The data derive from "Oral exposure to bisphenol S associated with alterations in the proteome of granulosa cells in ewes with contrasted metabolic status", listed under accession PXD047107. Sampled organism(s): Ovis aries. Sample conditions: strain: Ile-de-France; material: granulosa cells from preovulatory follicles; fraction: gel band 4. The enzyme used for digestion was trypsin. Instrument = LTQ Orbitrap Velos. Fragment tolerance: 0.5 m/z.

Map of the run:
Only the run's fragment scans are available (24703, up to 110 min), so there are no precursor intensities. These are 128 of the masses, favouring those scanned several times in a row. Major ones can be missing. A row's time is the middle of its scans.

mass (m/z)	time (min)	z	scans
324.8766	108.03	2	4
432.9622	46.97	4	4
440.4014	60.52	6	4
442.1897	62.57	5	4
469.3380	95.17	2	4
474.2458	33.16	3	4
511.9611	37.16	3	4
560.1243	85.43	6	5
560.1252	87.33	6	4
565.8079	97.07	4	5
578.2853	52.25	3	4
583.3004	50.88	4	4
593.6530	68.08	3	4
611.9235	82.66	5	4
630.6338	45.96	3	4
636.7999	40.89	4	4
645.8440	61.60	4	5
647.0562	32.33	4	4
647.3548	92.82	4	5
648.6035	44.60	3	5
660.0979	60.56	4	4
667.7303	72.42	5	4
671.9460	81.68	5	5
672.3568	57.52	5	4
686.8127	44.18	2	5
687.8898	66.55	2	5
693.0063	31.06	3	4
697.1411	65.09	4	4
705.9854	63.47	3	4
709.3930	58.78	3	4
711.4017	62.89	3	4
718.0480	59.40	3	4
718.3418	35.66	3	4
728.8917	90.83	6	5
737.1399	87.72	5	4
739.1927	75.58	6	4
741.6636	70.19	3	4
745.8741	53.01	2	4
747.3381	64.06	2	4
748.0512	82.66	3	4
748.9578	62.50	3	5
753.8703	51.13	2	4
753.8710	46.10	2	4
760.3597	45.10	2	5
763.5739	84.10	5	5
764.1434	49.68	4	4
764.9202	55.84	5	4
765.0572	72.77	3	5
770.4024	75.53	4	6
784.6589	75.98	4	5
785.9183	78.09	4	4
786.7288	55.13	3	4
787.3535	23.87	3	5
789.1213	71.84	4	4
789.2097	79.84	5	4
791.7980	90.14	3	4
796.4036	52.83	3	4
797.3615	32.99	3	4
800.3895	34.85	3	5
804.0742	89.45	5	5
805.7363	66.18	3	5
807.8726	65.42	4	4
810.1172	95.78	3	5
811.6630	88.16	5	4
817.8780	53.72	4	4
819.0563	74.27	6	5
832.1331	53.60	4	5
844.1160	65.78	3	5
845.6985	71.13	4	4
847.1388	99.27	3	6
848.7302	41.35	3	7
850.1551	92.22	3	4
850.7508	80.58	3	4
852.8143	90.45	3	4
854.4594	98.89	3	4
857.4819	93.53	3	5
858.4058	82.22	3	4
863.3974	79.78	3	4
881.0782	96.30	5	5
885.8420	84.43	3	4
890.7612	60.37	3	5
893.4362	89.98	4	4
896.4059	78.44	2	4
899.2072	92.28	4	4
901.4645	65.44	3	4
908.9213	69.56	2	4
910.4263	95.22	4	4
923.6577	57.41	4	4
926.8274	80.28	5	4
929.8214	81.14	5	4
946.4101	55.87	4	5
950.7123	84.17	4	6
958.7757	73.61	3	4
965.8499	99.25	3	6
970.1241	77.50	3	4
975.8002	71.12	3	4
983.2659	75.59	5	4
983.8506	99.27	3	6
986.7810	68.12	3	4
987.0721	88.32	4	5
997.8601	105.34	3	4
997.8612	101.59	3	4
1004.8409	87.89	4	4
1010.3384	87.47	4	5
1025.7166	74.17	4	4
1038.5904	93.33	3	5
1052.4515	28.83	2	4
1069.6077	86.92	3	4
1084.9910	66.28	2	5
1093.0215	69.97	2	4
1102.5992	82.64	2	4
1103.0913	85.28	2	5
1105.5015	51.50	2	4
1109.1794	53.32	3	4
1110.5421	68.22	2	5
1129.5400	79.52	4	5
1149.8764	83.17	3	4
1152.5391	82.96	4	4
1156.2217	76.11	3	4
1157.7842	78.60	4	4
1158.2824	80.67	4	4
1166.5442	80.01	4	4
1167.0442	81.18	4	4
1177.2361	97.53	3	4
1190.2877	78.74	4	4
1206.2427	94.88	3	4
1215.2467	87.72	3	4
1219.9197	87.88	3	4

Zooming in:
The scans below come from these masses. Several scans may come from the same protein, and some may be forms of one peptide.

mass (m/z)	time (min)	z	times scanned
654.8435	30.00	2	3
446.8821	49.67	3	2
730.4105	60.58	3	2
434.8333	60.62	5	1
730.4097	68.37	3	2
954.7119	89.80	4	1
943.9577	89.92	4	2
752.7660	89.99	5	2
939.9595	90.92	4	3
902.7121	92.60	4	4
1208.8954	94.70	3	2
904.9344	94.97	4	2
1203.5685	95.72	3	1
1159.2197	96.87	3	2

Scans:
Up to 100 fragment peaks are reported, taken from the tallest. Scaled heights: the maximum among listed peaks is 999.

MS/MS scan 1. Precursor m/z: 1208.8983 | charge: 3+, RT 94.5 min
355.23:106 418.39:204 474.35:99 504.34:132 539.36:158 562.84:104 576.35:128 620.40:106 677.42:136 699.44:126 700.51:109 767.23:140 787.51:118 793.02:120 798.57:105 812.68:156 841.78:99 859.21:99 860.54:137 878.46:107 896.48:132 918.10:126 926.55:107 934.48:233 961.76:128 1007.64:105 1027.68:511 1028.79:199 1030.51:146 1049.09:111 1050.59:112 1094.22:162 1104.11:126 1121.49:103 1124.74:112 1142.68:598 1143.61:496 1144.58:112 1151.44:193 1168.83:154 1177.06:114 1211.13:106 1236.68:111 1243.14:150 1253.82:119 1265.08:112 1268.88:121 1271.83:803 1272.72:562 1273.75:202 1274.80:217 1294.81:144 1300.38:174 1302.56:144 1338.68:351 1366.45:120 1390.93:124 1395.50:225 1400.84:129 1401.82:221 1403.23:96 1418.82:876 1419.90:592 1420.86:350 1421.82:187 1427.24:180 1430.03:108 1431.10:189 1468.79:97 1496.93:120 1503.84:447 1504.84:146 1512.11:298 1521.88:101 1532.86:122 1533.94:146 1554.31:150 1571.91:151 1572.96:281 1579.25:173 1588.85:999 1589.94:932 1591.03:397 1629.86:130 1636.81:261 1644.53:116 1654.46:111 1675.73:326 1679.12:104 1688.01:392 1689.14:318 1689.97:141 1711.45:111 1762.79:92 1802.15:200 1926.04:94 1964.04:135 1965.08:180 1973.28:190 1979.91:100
Rank 1: FQSSAVM(+15.99)ALQEAC(+57.02)EAYLVGLFEDTNLC(+57.02)AIHAK with a sodium ion in place of a proton (+21.982 Da); the site is not settled (0.90)
Source protein: a variant or close relative of Histone H2A (JEQ12_000787, A0A836D6V4)
Fragment ions: y3 at 355.23, b5-NH3 at 504.34, y5 at 539.36, b6 at 620.40, y6 at 699.44, y7 at 812.68, y8 at 926.55, y9 at 1027.68, y9 13C at 1028.79, b20++ at 1104.11, y10 at 1142.68, y10 13C at 1143.61, b21-H2O++ at 1168.83, y11 at 1271.83, y11 13C at 1272.72, y12-H2O at 1400.84, y12-NH3 at 1401.82, y12 at 1418.82, y12 13C at 1419.90, y25++ at 1430.03, y14-NH3 at 1571.91, y14 at 1588.85, y14 13C at 1589.94, y30++ at 1675.73, y15 at 1688.01, y15 13C at 1689.14, y17 at 1964.04, y17 13C at 1965.08

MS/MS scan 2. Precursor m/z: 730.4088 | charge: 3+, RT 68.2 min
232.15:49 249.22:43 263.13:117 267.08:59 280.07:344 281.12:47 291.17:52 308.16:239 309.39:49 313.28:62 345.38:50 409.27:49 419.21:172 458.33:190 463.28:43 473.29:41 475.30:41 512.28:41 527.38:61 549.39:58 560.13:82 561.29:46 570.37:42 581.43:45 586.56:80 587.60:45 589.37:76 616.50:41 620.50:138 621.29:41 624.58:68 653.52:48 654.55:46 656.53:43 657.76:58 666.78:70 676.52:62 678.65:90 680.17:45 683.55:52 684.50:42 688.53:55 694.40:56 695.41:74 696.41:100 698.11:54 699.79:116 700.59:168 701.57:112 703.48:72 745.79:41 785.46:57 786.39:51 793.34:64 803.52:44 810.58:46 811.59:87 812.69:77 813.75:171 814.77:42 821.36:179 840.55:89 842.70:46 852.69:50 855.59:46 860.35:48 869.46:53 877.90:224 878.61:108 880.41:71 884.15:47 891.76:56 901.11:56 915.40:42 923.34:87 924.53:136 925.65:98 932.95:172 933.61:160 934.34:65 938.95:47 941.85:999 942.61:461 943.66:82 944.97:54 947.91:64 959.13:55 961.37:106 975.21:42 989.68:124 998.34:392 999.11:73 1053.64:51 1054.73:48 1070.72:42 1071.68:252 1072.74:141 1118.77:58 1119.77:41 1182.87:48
Rank 1: H(+57.02)LQLAIRNDEELNKLLGR (0.50) or (+57.02)-HLQLAIRNDEELNKLLGR (0.40)
The peaks do not settle the modification site.
Source protein: a variant or close relative of Histone H2A (JEQ12_000787, A0A836D6V4)
Fragment ions (best match): y2 at 232.15, a2 at 280.07, b2 at 308.16, y3 at 345.38, b3-NH3 at 419.21, y4 at 458.33, b4 at 549.39, b9++ at 560.13, y5 at 586.56, b5 at 620.50, y6 at 700.59, y7 at 813.75, y7 13C at 814.77, y14++ at 821.36, y15++ at 877.90, b15++ at 923.34, y8-H2O at 924.53, y8-H2O 13C at 925.65, y16++ at 941.85, y17++ at 998.34, y9 at 1071.68, y9 13C at 1072.74, b9 at 1118.77, b9 13C at 1119.77

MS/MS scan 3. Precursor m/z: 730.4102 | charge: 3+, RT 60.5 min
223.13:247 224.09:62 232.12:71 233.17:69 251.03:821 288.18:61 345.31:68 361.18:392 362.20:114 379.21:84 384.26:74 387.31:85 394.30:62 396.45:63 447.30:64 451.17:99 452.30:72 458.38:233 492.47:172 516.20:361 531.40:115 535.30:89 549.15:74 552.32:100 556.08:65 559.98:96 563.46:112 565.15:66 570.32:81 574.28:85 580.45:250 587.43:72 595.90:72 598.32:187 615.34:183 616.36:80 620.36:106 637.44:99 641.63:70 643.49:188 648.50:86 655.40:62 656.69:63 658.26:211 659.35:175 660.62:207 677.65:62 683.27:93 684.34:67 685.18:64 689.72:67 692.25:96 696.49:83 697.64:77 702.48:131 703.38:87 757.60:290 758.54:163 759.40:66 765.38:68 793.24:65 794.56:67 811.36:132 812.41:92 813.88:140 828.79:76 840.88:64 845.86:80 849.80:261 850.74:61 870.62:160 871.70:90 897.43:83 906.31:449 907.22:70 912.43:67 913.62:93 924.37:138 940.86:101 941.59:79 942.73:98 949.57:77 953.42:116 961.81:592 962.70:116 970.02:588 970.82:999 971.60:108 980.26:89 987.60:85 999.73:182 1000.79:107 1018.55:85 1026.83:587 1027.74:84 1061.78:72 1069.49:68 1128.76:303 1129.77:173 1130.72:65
Rank 1: HLQLAIRNDEELNK(+57.02)LLGR (0.90)
Source protein: a variant or close relative of Histone H2A (JEQ12_000787, A0A836D6V4)
Fragment ions: y3 at 345.31, b3 at 379.21, y4 at 458.38, b4 at 492.47, b9++ at 531.40, b5 at 563.46, y9++ at 565.15, b10++ at 595.90, y5 at 643.49, a6 at 648.50, b11++ at 660.62, y6 at 757.60, y6 13C at 758.54, y14++ at 849.80, y7 at 870.62, y7 13C at 871.70, y15++ at 906.31, y16++ at 970.02, y8 at 999.73, y8 13C at 1000.79, y17++ at 1026.83, b9 at 1061.78, y9 at 1128.76, y9 13C at 1129.77

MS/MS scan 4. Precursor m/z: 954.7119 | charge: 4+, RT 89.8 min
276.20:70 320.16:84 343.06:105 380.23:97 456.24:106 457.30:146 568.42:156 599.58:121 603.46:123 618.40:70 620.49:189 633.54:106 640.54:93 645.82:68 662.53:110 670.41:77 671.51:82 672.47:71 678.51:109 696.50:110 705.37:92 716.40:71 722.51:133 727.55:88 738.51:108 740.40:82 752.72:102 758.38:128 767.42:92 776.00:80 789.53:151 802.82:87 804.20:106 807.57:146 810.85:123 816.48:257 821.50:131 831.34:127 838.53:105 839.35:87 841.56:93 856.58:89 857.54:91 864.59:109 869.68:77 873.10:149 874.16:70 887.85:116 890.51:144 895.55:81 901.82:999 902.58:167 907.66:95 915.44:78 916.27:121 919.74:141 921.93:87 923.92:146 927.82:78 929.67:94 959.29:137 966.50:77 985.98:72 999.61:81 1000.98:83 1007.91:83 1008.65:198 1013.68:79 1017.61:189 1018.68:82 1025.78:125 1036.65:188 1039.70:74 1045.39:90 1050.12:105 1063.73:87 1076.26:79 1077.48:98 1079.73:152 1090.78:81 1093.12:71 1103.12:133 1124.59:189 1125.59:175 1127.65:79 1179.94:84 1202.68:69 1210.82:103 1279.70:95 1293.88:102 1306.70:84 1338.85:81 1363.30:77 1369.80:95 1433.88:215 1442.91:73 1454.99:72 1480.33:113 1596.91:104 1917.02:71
Rank 1: FQSSAVM(+15.99)ALQEAC(+57.02)EAYLVGLFEDTNLC(+57.02)AIHAK(+57.02)R (0.45) or FQSSAVM(+15.99)ALQEAC(+57.02)EAYLVGLFEDTNLC(+57.02)AIH(+57.02)AKR (0.25)
The peaks do not settle the modification site.
Source protein: a variant or close relative of Histone H2A (JEQ12_000787, A0A836D6V4), if the peptide is right
Fragment ions (best match): b2 at 276.20, y4 at 568.42, b6-NH3 at 603.46, b6 at 620.49, y11++ at 678.51, y6 at 752.72, b7 at 767.42, b8-NH3 at 821.50, b8 at 838.53, y14++ at 873.10, y7-NH3 at 895.55, y15++ or b16++ at 901.82, y26+++ at 1017.61, y8 at 1025.78, b19++ at 1036.65, b10 at 1079.73, b20++ at 1093.12, y19++ at 1124.59, b12 at 1279.70, y11-NH3 at 1338.85

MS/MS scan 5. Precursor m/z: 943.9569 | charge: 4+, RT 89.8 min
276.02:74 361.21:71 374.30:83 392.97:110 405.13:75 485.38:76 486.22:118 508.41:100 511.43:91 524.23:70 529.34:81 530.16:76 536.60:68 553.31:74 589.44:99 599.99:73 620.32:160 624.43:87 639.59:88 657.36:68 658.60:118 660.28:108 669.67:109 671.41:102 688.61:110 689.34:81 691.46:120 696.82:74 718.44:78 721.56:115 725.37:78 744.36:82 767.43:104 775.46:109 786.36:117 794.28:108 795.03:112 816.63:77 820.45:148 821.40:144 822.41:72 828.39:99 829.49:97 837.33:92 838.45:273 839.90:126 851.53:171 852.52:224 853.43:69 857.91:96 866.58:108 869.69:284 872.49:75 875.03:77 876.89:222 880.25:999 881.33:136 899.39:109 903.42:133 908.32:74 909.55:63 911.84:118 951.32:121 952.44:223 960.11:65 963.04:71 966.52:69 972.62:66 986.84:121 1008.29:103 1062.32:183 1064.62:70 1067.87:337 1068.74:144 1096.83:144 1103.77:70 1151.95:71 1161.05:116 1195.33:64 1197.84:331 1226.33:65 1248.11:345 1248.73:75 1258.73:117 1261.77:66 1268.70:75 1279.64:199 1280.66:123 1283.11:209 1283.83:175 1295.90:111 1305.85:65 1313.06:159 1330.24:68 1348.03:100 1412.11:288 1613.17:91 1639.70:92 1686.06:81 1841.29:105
Rank 1: FQSSAVM(+15.99)ALQEAC(+57.02)EAYLVGLFEDTNLC(+71.04)AIHAKR (0.70)
Source protein: a variant or close relative of Histone H2A (JEQ12_000787, A0A836D6V4), if the peptide is right
Fragment ions: y3 at 374.30, y4 at 511.43, b6 or y16+++ at 620.32, y5 at 624.43, y12++ at 721.56, b7 at 767.43, y13++ at 795.03, b8-H2O or b15++ at 820.45, b8 at 838.45, y7-H2O or y14++ at 851.53, y7-NH3 at 852.52, y7-NH3 13C at 853.43, y7 at 869.69, y15++ at 880.25, b18++ at 1008.29, y18++ at 1067.87, y9 at 1096.83, y10 at 1197.84, y21++ at 1248.11, b12-H2O at 1261.77, b12 at 1279.64, b12 13C at 1280.66, y22++ at 1283.11, y11-NH3 at 1295.90, y11 at 1313.06, b24-H2O++ at 1330.24, y23++ at 1348.03, y24++ at 1412.11, b15 at 1639.70

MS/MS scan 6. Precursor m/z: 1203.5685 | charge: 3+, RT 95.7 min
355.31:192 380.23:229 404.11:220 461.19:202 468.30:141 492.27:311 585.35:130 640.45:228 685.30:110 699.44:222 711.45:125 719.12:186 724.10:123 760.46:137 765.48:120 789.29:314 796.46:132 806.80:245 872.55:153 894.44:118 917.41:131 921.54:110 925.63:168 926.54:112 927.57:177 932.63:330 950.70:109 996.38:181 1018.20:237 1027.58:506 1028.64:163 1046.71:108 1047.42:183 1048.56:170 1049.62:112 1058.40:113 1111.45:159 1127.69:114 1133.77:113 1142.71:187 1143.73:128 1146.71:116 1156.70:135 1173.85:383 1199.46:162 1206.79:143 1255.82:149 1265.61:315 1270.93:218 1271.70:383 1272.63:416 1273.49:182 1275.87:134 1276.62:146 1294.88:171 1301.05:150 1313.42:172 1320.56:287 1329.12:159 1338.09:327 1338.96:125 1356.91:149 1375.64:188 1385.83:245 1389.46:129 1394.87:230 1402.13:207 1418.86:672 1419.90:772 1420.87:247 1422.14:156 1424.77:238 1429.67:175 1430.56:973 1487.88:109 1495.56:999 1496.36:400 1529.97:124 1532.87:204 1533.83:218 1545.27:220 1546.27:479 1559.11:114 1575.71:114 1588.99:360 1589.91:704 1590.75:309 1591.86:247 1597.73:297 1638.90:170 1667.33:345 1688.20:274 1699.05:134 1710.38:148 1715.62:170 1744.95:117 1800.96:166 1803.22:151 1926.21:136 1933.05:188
Against scan 1, the neutral mass is about 15.99 Da lighter. Shared peaks include scan 1's y3, y6, y9, y10, y11, y12 and y14. Shifted by that mass, divided by the ion's charge: that scan's y30++ to 1667.33.
Rank 1: FQSSAVMALQEAC(+57.02)EAYLVGLFEDTNLC(+57.02)AIHAK + a sodium ion in place of a proton (+21.982 Da) (site open) (0.90)
Source protein: a variant or close relative of Histone H2A (JEQ12_000787, A0A836D6V4)
Fragment ions: y3 at 355.31, y6 at 699.44, y21+++ at 806.80, y18++ at 1018.20, y9 at 1027.58, y9 13C at 1028.64, b10-NH3 at 1046.71, y10 at 1142.71, y10 13C at 1143.73, y20++ at 1173.85, y11 at 1271.70, y23++ at 1338.09, y12 at 1418.86, y26++ at 1495.56, y14 at 1588.99, y30++ at 1667.33, y15 or b30-NH3++ at 1688.20, y16 at 1800.96

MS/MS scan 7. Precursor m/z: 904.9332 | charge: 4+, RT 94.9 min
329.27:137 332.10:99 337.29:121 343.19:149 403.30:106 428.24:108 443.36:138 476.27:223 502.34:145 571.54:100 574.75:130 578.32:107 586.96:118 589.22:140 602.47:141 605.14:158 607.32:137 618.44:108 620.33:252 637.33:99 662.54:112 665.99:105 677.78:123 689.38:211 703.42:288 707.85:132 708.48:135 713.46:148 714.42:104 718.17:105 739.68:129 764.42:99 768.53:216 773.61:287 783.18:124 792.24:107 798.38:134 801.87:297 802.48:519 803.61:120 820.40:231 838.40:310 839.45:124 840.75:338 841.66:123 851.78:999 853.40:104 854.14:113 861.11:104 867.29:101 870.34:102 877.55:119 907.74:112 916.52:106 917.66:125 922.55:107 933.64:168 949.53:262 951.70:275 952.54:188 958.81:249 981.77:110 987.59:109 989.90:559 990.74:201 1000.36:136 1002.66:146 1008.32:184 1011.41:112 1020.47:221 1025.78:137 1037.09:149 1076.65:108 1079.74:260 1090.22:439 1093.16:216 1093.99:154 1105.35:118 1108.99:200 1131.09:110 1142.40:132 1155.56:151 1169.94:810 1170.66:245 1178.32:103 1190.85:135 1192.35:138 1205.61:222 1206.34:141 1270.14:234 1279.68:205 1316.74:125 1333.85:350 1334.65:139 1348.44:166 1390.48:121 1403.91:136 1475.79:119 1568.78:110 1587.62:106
Rank 1: FQSSAVM(+15.99)ALQEAC(+57.02)EAYLVGLFE(+14.02)DTNLC(+57.02)AIHAK (0.25) or FQSSAVM(+15.99)ALQEAC(+57.02)EAYLVGLFED(+14.02)TNLC(+57.02)AIHAK (0.05)
The peaks do not settle the modification site.
Source protein: a variant or close relative of Histone H2A (JEQ12_000787, A0A836D6V4), if the peptide is right
Fragment ions (best match): y3-H2O at 337.29, b6-H2O at 602.47, b6 at 620.33, b8 at 838.40, b8 13C at 839.45, y15++ at 851.78, b9-H2O at 933.64, b9 at 951.70, b9 13C at 952.54, b17++ at 958.81, y17++ at 989.90, b18++ at 1008.32, b10 at 1079.74, b20++ at 1093.16, y20++ at 1169.94, b12 at 1279.68, y23++ at 1333.85, y24++ at 1390.48, b14 at 1568.78

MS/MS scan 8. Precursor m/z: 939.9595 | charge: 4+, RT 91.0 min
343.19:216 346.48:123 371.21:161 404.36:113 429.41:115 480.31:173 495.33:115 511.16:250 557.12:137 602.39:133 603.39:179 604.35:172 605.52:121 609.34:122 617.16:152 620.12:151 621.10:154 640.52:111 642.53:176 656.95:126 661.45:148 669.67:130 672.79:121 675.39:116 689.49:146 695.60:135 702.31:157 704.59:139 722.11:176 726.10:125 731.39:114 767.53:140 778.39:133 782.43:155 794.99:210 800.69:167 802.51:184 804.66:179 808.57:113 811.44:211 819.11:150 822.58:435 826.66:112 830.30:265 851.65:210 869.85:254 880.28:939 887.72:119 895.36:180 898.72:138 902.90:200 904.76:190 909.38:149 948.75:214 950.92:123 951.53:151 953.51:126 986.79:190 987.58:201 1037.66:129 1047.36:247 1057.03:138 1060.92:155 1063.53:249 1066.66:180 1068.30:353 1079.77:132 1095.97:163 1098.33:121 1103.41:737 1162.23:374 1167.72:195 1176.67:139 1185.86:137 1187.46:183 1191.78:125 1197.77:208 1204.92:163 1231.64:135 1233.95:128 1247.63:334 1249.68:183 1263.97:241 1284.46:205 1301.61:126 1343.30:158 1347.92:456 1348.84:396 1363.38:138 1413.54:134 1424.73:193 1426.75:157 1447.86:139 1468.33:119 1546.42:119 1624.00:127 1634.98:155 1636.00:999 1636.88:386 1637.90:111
Rank 1: FQSSAVMALQEAC(+57.02)EAYLVGLFEDTNLC(+71.04)AIHAKR (0.65)
Source protein: a variant or close relative of Histone H2A (JEQ12_000787, A0A836D6V4), if the peptide is right
Fragment ions: b6-H2O at 602.39, b6-NH3 at 603.39, y6 at 695.60, b8 at 822.58, y7-H2O or y14++ at 851.65, y15++ at 880.28, b10 at 1063.53, y19++ at 1103.41, y20++ at 1167.72, y10 at 1197.77, y21++ at 1247.63, y23++ at 1347.92, y25++ at 1468.33, b29++ or b15 at 1624.00

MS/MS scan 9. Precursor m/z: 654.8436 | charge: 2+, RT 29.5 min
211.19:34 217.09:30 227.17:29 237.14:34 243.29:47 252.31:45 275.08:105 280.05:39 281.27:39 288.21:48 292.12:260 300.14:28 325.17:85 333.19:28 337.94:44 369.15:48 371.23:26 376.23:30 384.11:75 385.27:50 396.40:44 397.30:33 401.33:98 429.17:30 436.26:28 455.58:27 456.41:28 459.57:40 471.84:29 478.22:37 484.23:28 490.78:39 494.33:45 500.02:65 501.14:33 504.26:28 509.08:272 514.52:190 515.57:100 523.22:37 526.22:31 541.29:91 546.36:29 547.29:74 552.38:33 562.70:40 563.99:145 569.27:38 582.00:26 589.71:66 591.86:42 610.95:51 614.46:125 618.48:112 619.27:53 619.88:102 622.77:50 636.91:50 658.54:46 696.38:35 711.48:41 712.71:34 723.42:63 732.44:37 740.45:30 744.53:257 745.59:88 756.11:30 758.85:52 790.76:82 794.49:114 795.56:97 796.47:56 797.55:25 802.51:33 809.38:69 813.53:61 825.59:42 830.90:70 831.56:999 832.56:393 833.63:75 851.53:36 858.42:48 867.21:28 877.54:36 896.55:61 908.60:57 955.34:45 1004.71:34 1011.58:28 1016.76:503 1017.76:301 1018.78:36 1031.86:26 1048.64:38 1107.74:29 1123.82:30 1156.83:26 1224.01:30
Rank 1: YQE(+57.02)STELLIR (0.90)
Source protein: a variant or close relative of Histone H2A (JEQ12_000787, A0A836D6V4)
Fragment ions: b2-NH3 at 275.08, y2 at 288.21, b2 at 292.12, y3 at 401.33, b3 at 478.22, y4 at 514.52, b4-H2O at 547.29, y6 at 744.53, y6 13C at 745.59, y7-H2O at 813.53, y7 at 831.56, y7 13C at 832.56, b7 at 908.60

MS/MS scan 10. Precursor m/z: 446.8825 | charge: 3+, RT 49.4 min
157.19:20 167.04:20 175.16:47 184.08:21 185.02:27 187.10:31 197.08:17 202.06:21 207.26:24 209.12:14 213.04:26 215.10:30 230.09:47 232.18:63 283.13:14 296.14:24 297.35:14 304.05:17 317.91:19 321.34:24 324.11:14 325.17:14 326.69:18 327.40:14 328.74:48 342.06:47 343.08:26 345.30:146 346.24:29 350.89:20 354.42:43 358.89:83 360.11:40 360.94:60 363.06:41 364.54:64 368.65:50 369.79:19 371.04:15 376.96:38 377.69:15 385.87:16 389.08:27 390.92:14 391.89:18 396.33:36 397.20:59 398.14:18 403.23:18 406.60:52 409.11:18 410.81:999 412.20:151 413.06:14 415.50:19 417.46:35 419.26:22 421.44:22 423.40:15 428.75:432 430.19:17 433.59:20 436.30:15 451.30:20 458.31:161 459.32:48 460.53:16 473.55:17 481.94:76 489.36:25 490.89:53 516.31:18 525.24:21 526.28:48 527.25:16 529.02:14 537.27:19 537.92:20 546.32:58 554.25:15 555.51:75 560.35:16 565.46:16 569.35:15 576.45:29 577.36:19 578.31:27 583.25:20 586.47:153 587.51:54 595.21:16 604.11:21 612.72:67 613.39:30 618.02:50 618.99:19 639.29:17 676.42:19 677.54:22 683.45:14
Rank 1: NDEELNKLLGR with a calcium ion in place of two protons (+37.947 Da) (unlocalised) (0.90)
Source protein: a variant or close relative of Histone H2A (JEQ12_000787, A0A836D6V4)
Fragment ions: y1 at 175.16, b2 at 230.09, y2 at 232.18, y3 at 345.30, y4 at 458.31, y4 13C at 459.32, y5 at 586.47, y5 13C at 587.51

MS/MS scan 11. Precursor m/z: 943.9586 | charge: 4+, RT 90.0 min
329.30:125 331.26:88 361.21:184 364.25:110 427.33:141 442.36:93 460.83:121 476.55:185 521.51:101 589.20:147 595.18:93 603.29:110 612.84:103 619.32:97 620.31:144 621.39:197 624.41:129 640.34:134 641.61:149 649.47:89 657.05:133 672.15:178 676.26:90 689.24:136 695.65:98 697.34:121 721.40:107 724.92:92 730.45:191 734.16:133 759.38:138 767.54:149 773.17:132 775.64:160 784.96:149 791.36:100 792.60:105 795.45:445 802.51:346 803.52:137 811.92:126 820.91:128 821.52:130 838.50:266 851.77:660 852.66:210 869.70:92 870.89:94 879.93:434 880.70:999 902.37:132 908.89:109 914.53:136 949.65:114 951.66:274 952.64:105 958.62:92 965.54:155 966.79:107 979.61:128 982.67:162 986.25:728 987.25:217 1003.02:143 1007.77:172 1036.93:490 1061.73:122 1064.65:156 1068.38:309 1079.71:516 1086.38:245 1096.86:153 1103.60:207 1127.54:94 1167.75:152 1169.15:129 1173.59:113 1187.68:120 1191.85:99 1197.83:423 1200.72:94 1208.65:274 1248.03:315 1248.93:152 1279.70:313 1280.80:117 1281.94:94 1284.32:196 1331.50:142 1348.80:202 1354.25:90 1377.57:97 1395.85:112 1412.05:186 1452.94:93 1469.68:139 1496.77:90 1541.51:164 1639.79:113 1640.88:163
Rank 1: FQSSAVM(+15.99)ALQEAC(+57.02)EAYLVGLFEDTNLC(+71.04)AIHAKR (0.80)
Source protein: a variant or close relative of Histone H2A (JEQ12_000787, A0A836D6V4), if the peptide is right
Fragment ions: b6 or y16+++ at 620.31, y5 at 624.41, y6 at 695.65, b7 at 767.54, b8-NH3 at 821.52, b8 at 838.50, y14++ at 851.77, y7 at 869.70, y15++ at 879.93, b9 at 951.66, b9 13C at 952.64, b17++ at 958.62, y8 at 982.67, y17++ at 986.25, b19++ at 1036.93, b10 at 1079.71, y9 at 1096.86, y20++ at 1167.75, y10 at 1197.83, b11 at 1208.65, y21++ at 1248.03, b12 at 1279.70, b12 13C at 1280.80, y24++ at 1412.05, b26++ at 1452.94, b15 at 1639.79

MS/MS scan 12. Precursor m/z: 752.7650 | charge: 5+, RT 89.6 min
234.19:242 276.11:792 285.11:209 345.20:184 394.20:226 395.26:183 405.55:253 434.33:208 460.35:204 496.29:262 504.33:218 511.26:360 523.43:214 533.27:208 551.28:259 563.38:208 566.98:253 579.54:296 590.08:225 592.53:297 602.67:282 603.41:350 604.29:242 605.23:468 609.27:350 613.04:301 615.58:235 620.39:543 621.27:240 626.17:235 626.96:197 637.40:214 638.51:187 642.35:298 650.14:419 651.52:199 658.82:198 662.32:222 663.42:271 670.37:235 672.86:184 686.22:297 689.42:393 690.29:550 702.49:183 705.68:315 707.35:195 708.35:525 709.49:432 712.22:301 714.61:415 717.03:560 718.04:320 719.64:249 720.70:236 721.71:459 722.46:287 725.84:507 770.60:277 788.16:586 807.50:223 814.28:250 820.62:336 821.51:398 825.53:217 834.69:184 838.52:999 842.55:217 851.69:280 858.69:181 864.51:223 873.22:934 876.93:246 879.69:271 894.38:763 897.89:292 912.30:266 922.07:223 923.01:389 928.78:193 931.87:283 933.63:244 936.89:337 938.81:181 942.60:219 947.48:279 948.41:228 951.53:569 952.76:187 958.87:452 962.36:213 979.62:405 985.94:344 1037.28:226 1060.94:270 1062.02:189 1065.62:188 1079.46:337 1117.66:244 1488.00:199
Rank 1: FQSSAVM(+15.99)ALQEAC(+57.02)EAYLVGLFEDTN(+0.98)LC(+57.02)AIHAKR (0.70) or FQSSAVM(+15.99)ALQEAC(+57.02)EAYLVGLFEDTNLC(+57.02)AIHAKR selected as M+1 (0.10)
A deamidated peptide is hard to tell from a heavier isotope of the unmodified one.
Source protein: a variant or close relative of Histone H2A (JEQ12_000787, A0A836D6V4), if the peptide is right
Fragment ions (best match): b2 at 276.11, b3-H2O at 345.20, b5-NH3 at 504.33, y4 at 511.26, b6 at 620.39, b6 13C at 621.27, b8 at 838.52, y22+++ at 851.69, y16++ at 923.01, b9 at 951.53, b17++ at 958.87, y17++ at 979.62, y9-H2O at 1065.62, b10 at 1079.46

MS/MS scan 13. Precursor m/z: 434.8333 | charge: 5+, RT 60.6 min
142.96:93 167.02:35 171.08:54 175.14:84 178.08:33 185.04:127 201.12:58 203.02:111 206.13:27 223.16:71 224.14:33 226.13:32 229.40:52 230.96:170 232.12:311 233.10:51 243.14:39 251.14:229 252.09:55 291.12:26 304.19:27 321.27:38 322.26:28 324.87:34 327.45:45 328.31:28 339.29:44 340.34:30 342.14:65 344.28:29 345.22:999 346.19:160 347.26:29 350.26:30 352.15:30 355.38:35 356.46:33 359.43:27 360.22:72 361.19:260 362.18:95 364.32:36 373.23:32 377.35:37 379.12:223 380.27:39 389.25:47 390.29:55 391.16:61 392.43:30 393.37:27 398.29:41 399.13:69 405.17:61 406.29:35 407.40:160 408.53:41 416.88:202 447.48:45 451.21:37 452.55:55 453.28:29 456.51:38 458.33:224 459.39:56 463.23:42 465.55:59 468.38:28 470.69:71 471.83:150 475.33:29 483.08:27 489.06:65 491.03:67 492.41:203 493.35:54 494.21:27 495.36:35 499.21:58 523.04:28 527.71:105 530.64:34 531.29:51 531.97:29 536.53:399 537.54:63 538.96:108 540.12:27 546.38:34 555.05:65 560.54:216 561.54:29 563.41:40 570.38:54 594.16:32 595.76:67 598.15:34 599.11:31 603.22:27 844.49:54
Relative to scan 3, the neutral mass is about 19.08 Da lighter. The peaks in common include that scan's b3, b4, b5, y3 and y4.
Rank 1: HLQLAIRNDEELNKLLGR plus a calcium ion in place of two protons (+37.947 Da), site not determined (0.90)
Source protein: a variant or close relative of Histone H2A (JEQ12_000787, A0A836D6V4)
Fragment ions: y1 at 175.14, a2 at 223.16, y2 at 232.12, b2 at 251.14, y3 at 345.22, b3-H2O at 361.19, b3 at 379.12, b3 13C at 380.27, y7++ at 407.40, b7++ at 416.88, y4 at 458.33, y4 13C at 459.39, b4 at 492.41, b4 13C at 493.35, y13+++ at 536.53, y14+++ at 560.54, b5 at 563.41

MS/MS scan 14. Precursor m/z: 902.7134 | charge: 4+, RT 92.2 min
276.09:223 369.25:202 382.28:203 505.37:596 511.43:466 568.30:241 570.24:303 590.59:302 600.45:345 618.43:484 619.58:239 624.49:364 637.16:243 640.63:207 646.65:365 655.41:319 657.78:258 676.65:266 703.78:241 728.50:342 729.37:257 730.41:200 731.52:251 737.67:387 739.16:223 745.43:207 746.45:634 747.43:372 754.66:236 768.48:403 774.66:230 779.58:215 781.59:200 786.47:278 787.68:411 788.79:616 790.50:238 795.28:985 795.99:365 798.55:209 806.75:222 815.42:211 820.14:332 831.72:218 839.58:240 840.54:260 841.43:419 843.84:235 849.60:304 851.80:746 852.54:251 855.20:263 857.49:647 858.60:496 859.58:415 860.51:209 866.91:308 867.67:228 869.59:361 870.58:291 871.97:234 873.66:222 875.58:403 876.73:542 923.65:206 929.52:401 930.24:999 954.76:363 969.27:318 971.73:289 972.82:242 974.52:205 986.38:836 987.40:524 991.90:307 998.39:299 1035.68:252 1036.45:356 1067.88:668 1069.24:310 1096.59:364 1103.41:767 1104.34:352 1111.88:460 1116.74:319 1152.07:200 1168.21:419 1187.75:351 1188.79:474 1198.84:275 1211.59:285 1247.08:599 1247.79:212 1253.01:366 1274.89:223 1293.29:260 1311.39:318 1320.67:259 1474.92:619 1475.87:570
Rank 1: FQSAAIGALQEASEAYLVGLFE(+14.02)DTNLC(+57.02)AIHAKR (0.35) or FQSAAIGALQEASEAYLVGLFED(+14.02)TNLC(+57.02)AIHAKR (0.25) or FQSAAIGALQEASEAYLVGLFEDTNLC(+57.02)AIHAK(+14.02)R (0.10) or FQSAAIGALQEASEAYLVGLFEDTNLC(+57.02)AIHAKR(+14.02) (0.05)
The peaks do not settle the modification site.
Source protein: a variant or close relative of Histone H2A (JEQ12_000787, A0A836D6V4), if the peptide is right
Fragment ions (best match): b2 at 276.09, b5 at 505.37, y4 at 511.43, b6-H2O at 600.45, b6 at 618.43, b6 13C at 619.58, y5 at 624.49, b8-H2O at 728.50, b8 at 746.45, b8 13C at 747.43, y16++ at 929.52, y17++ at 986.38, y18++ at 1067.88, y19++ at 1103.41, y31+++ at 1111.88, b11 at 1116.74, b12 at 1187.75, y21++ at 1211.59, y22++ at 1247.08, y23++ at 1311.39, b25++ at 1320.67, b15 at 1474.92, b15 13C at 1475.87

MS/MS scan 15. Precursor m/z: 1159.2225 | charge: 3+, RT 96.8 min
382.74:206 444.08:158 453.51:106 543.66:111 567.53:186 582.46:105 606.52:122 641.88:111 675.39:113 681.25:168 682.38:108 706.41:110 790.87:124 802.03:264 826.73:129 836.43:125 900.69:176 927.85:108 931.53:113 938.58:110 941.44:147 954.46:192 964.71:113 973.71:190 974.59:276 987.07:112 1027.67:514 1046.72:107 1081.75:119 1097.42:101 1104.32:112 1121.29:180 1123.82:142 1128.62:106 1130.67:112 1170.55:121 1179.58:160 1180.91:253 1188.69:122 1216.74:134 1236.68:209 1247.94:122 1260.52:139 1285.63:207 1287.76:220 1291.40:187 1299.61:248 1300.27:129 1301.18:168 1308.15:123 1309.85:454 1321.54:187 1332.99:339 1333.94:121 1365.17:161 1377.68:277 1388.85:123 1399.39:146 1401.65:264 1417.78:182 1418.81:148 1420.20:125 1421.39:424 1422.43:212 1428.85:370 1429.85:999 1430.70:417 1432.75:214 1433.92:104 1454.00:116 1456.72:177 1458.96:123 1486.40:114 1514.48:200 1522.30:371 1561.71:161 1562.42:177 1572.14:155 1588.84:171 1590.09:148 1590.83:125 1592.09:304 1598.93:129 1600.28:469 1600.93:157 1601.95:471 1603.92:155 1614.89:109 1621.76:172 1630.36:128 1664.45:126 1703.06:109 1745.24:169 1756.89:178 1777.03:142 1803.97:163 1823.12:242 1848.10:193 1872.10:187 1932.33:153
Rank 1: unidentified

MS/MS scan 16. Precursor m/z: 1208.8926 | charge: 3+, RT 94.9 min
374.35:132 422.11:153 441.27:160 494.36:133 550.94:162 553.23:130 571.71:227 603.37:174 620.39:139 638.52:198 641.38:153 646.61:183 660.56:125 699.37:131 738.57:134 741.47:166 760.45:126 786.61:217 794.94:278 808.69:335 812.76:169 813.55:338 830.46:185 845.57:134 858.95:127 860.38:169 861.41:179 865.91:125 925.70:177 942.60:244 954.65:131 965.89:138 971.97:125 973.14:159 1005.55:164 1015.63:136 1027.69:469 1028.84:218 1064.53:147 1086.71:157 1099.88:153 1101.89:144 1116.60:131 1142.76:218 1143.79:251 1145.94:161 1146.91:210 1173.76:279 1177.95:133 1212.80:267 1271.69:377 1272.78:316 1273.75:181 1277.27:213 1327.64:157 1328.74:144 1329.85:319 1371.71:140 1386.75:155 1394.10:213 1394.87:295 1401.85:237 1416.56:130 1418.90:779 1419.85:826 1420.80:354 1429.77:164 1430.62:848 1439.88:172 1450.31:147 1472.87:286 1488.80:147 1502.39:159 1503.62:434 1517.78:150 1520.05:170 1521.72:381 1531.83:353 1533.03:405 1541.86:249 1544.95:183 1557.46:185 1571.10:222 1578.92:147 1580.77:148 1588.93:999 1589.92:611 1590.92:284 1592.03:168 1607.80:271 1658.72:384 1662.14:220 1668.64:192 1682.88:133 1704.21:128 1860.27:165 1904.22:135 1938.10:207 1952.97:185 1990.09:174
Same precursor as scan 1 and at about the same time. A modification may sit on another residue here, which would move the fragments between the two sites. The peaks in common include that scan's b6, y6, y9, y10, y11, y12, y14 and y25++.
Rank 1: FQSSAVM(+15.99)ALQEAC(+57.02)EAYLVGLFEDTNLC(+57.02)AIHAK and a sodium ion in place of a proton (+21.982 Da), position not fixed by the fragments (0.90)
Source protein: a variant or close relative of Histone H2A (JEQ12_000787, A0A836D6V4)
Fragment ions: b6-NH3 at 603.37, b6 at 620.39, y6 at 699.37, y9 at 1027.69, y9 13C at 1028.84, y10 at 1142.76, y20++ at 1173.76, b21++ at 1177.95, y11 at 1271.69, y11 13C at 1272.78, y12 at 1418.90, y12 13C at 1419.85, y25++ at 1429.77, b13 at 1439.88, y26++ at 1503.62, y13 at 1531.83, y13 13C at 1533.03, y14 at 1588.93, y14 13C at 1589.92, b17 at 1938.10

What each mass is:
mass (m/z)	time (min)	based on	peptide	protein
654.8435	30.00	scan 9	YQE(+57.02)STELLIR	a variant or close relative of Histone H2A (A0A836D6V4)
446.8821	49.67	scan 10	NDEELNKLLGR, carrying a calcium ion in place of two protons (+37.947 Da) at an undetermined site	a variant or close relative of Histone H2A (A0A836D6V4)
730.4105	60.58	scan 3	HLQLAIRNDEELNK(+57.02)LLGR	a variant or close relative of Histone H2A (A0A836D6V4)
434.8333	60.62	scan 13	HLQLAIRNDEELNKLLGR and a calcium ion in place of two protons (+37.947 Da), position not fixed by the fragments	a variant or close relative of Histone H2A (A0A836D6V4)
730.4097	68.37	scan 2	H(+57.02)LQLAIRNDEELNKLLGR (site uncertain)	a variant or close relative of Histone H2A (A0A836D6V4)
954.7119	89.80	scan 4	FQSSAVM(+15.99)ALQEAC(+57.02)EAYLVGLFEDTNLC(+57.02)AIHAK(+57.02)R (only a guess)	a variant or close relative of Histone H2A (A0A836D6V4), if the peptide is right
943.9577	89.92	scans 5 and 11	FQSSAVM(+15.99)ALQEAC(+57.02)EAYLVGLFEDTNLC(+71.04)AIHAKR (uncertain)	a variant or close relative of Histone H2A (A0A836D6V4), if the peptide is right
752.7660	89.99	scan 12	FQSSAVM(+15.99)ALQEAC(+57.02)EAYLVGLFEDTN(+0.98)LC(+57.02)AIHAKR (uncertain)	a variant or close relative of Histone H2A (A0A836D6V4), if the peptide is right
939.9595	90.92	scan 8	FQSSAVMALQEAC(+57.02)EAYLVGLFEDTNLC(+71.04)AIHAKR (uncertain)	a variant or close relative of Histone H2A (A0A836D6V4), if the peptide is right
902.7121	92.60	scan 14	FQSAAIGALQEASEAYLVGLFE(+14.02)DTNLC(+57.02)AIHAKR (only a guess)	a variant or close relative of Histone H2A (A0A836D6V4), if the peptide is right
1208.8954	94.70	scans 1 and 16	FQSSAVM(+15.99)ALQEAC(+57.02)EAYLVGLFEDTNLC(+57.02)AIHAK + a sodium ion in place of a proton (+21.982 Da) (site open)	a variant or close relative of Histone H2A (A0A836D6V4)
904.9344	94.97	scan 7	FQSSAVM(+15.99)ALQEAC(+57.02)EAYLVGLFE(+14.02)DTNLC(+57.02)AIHAK (only a guess)	a variant or close relative of Histone H2A (A0A836D6V4), if the peptide is right
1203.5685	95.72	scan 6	FQSSAVMALQEAC(+57.02)EAYLVGLFEDTNLC(+57.02)AIHAK and a sodium ion in place of a proton (+21.982 Da), position not fixed by the fragments	a variant or close relative of Histone H2A (A0A836D6V4)
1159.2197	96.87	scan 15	unassigned	-

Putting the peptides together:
- Scans 1, 2, 3, 6, 9, 10, 13 and 16: 4 peptides of Histone H2A (JEQ12_000787, A0A836D6V4) or of its close relatives. Scans 4, 5, 7, 8, 11, 12 and 14 may belong here too.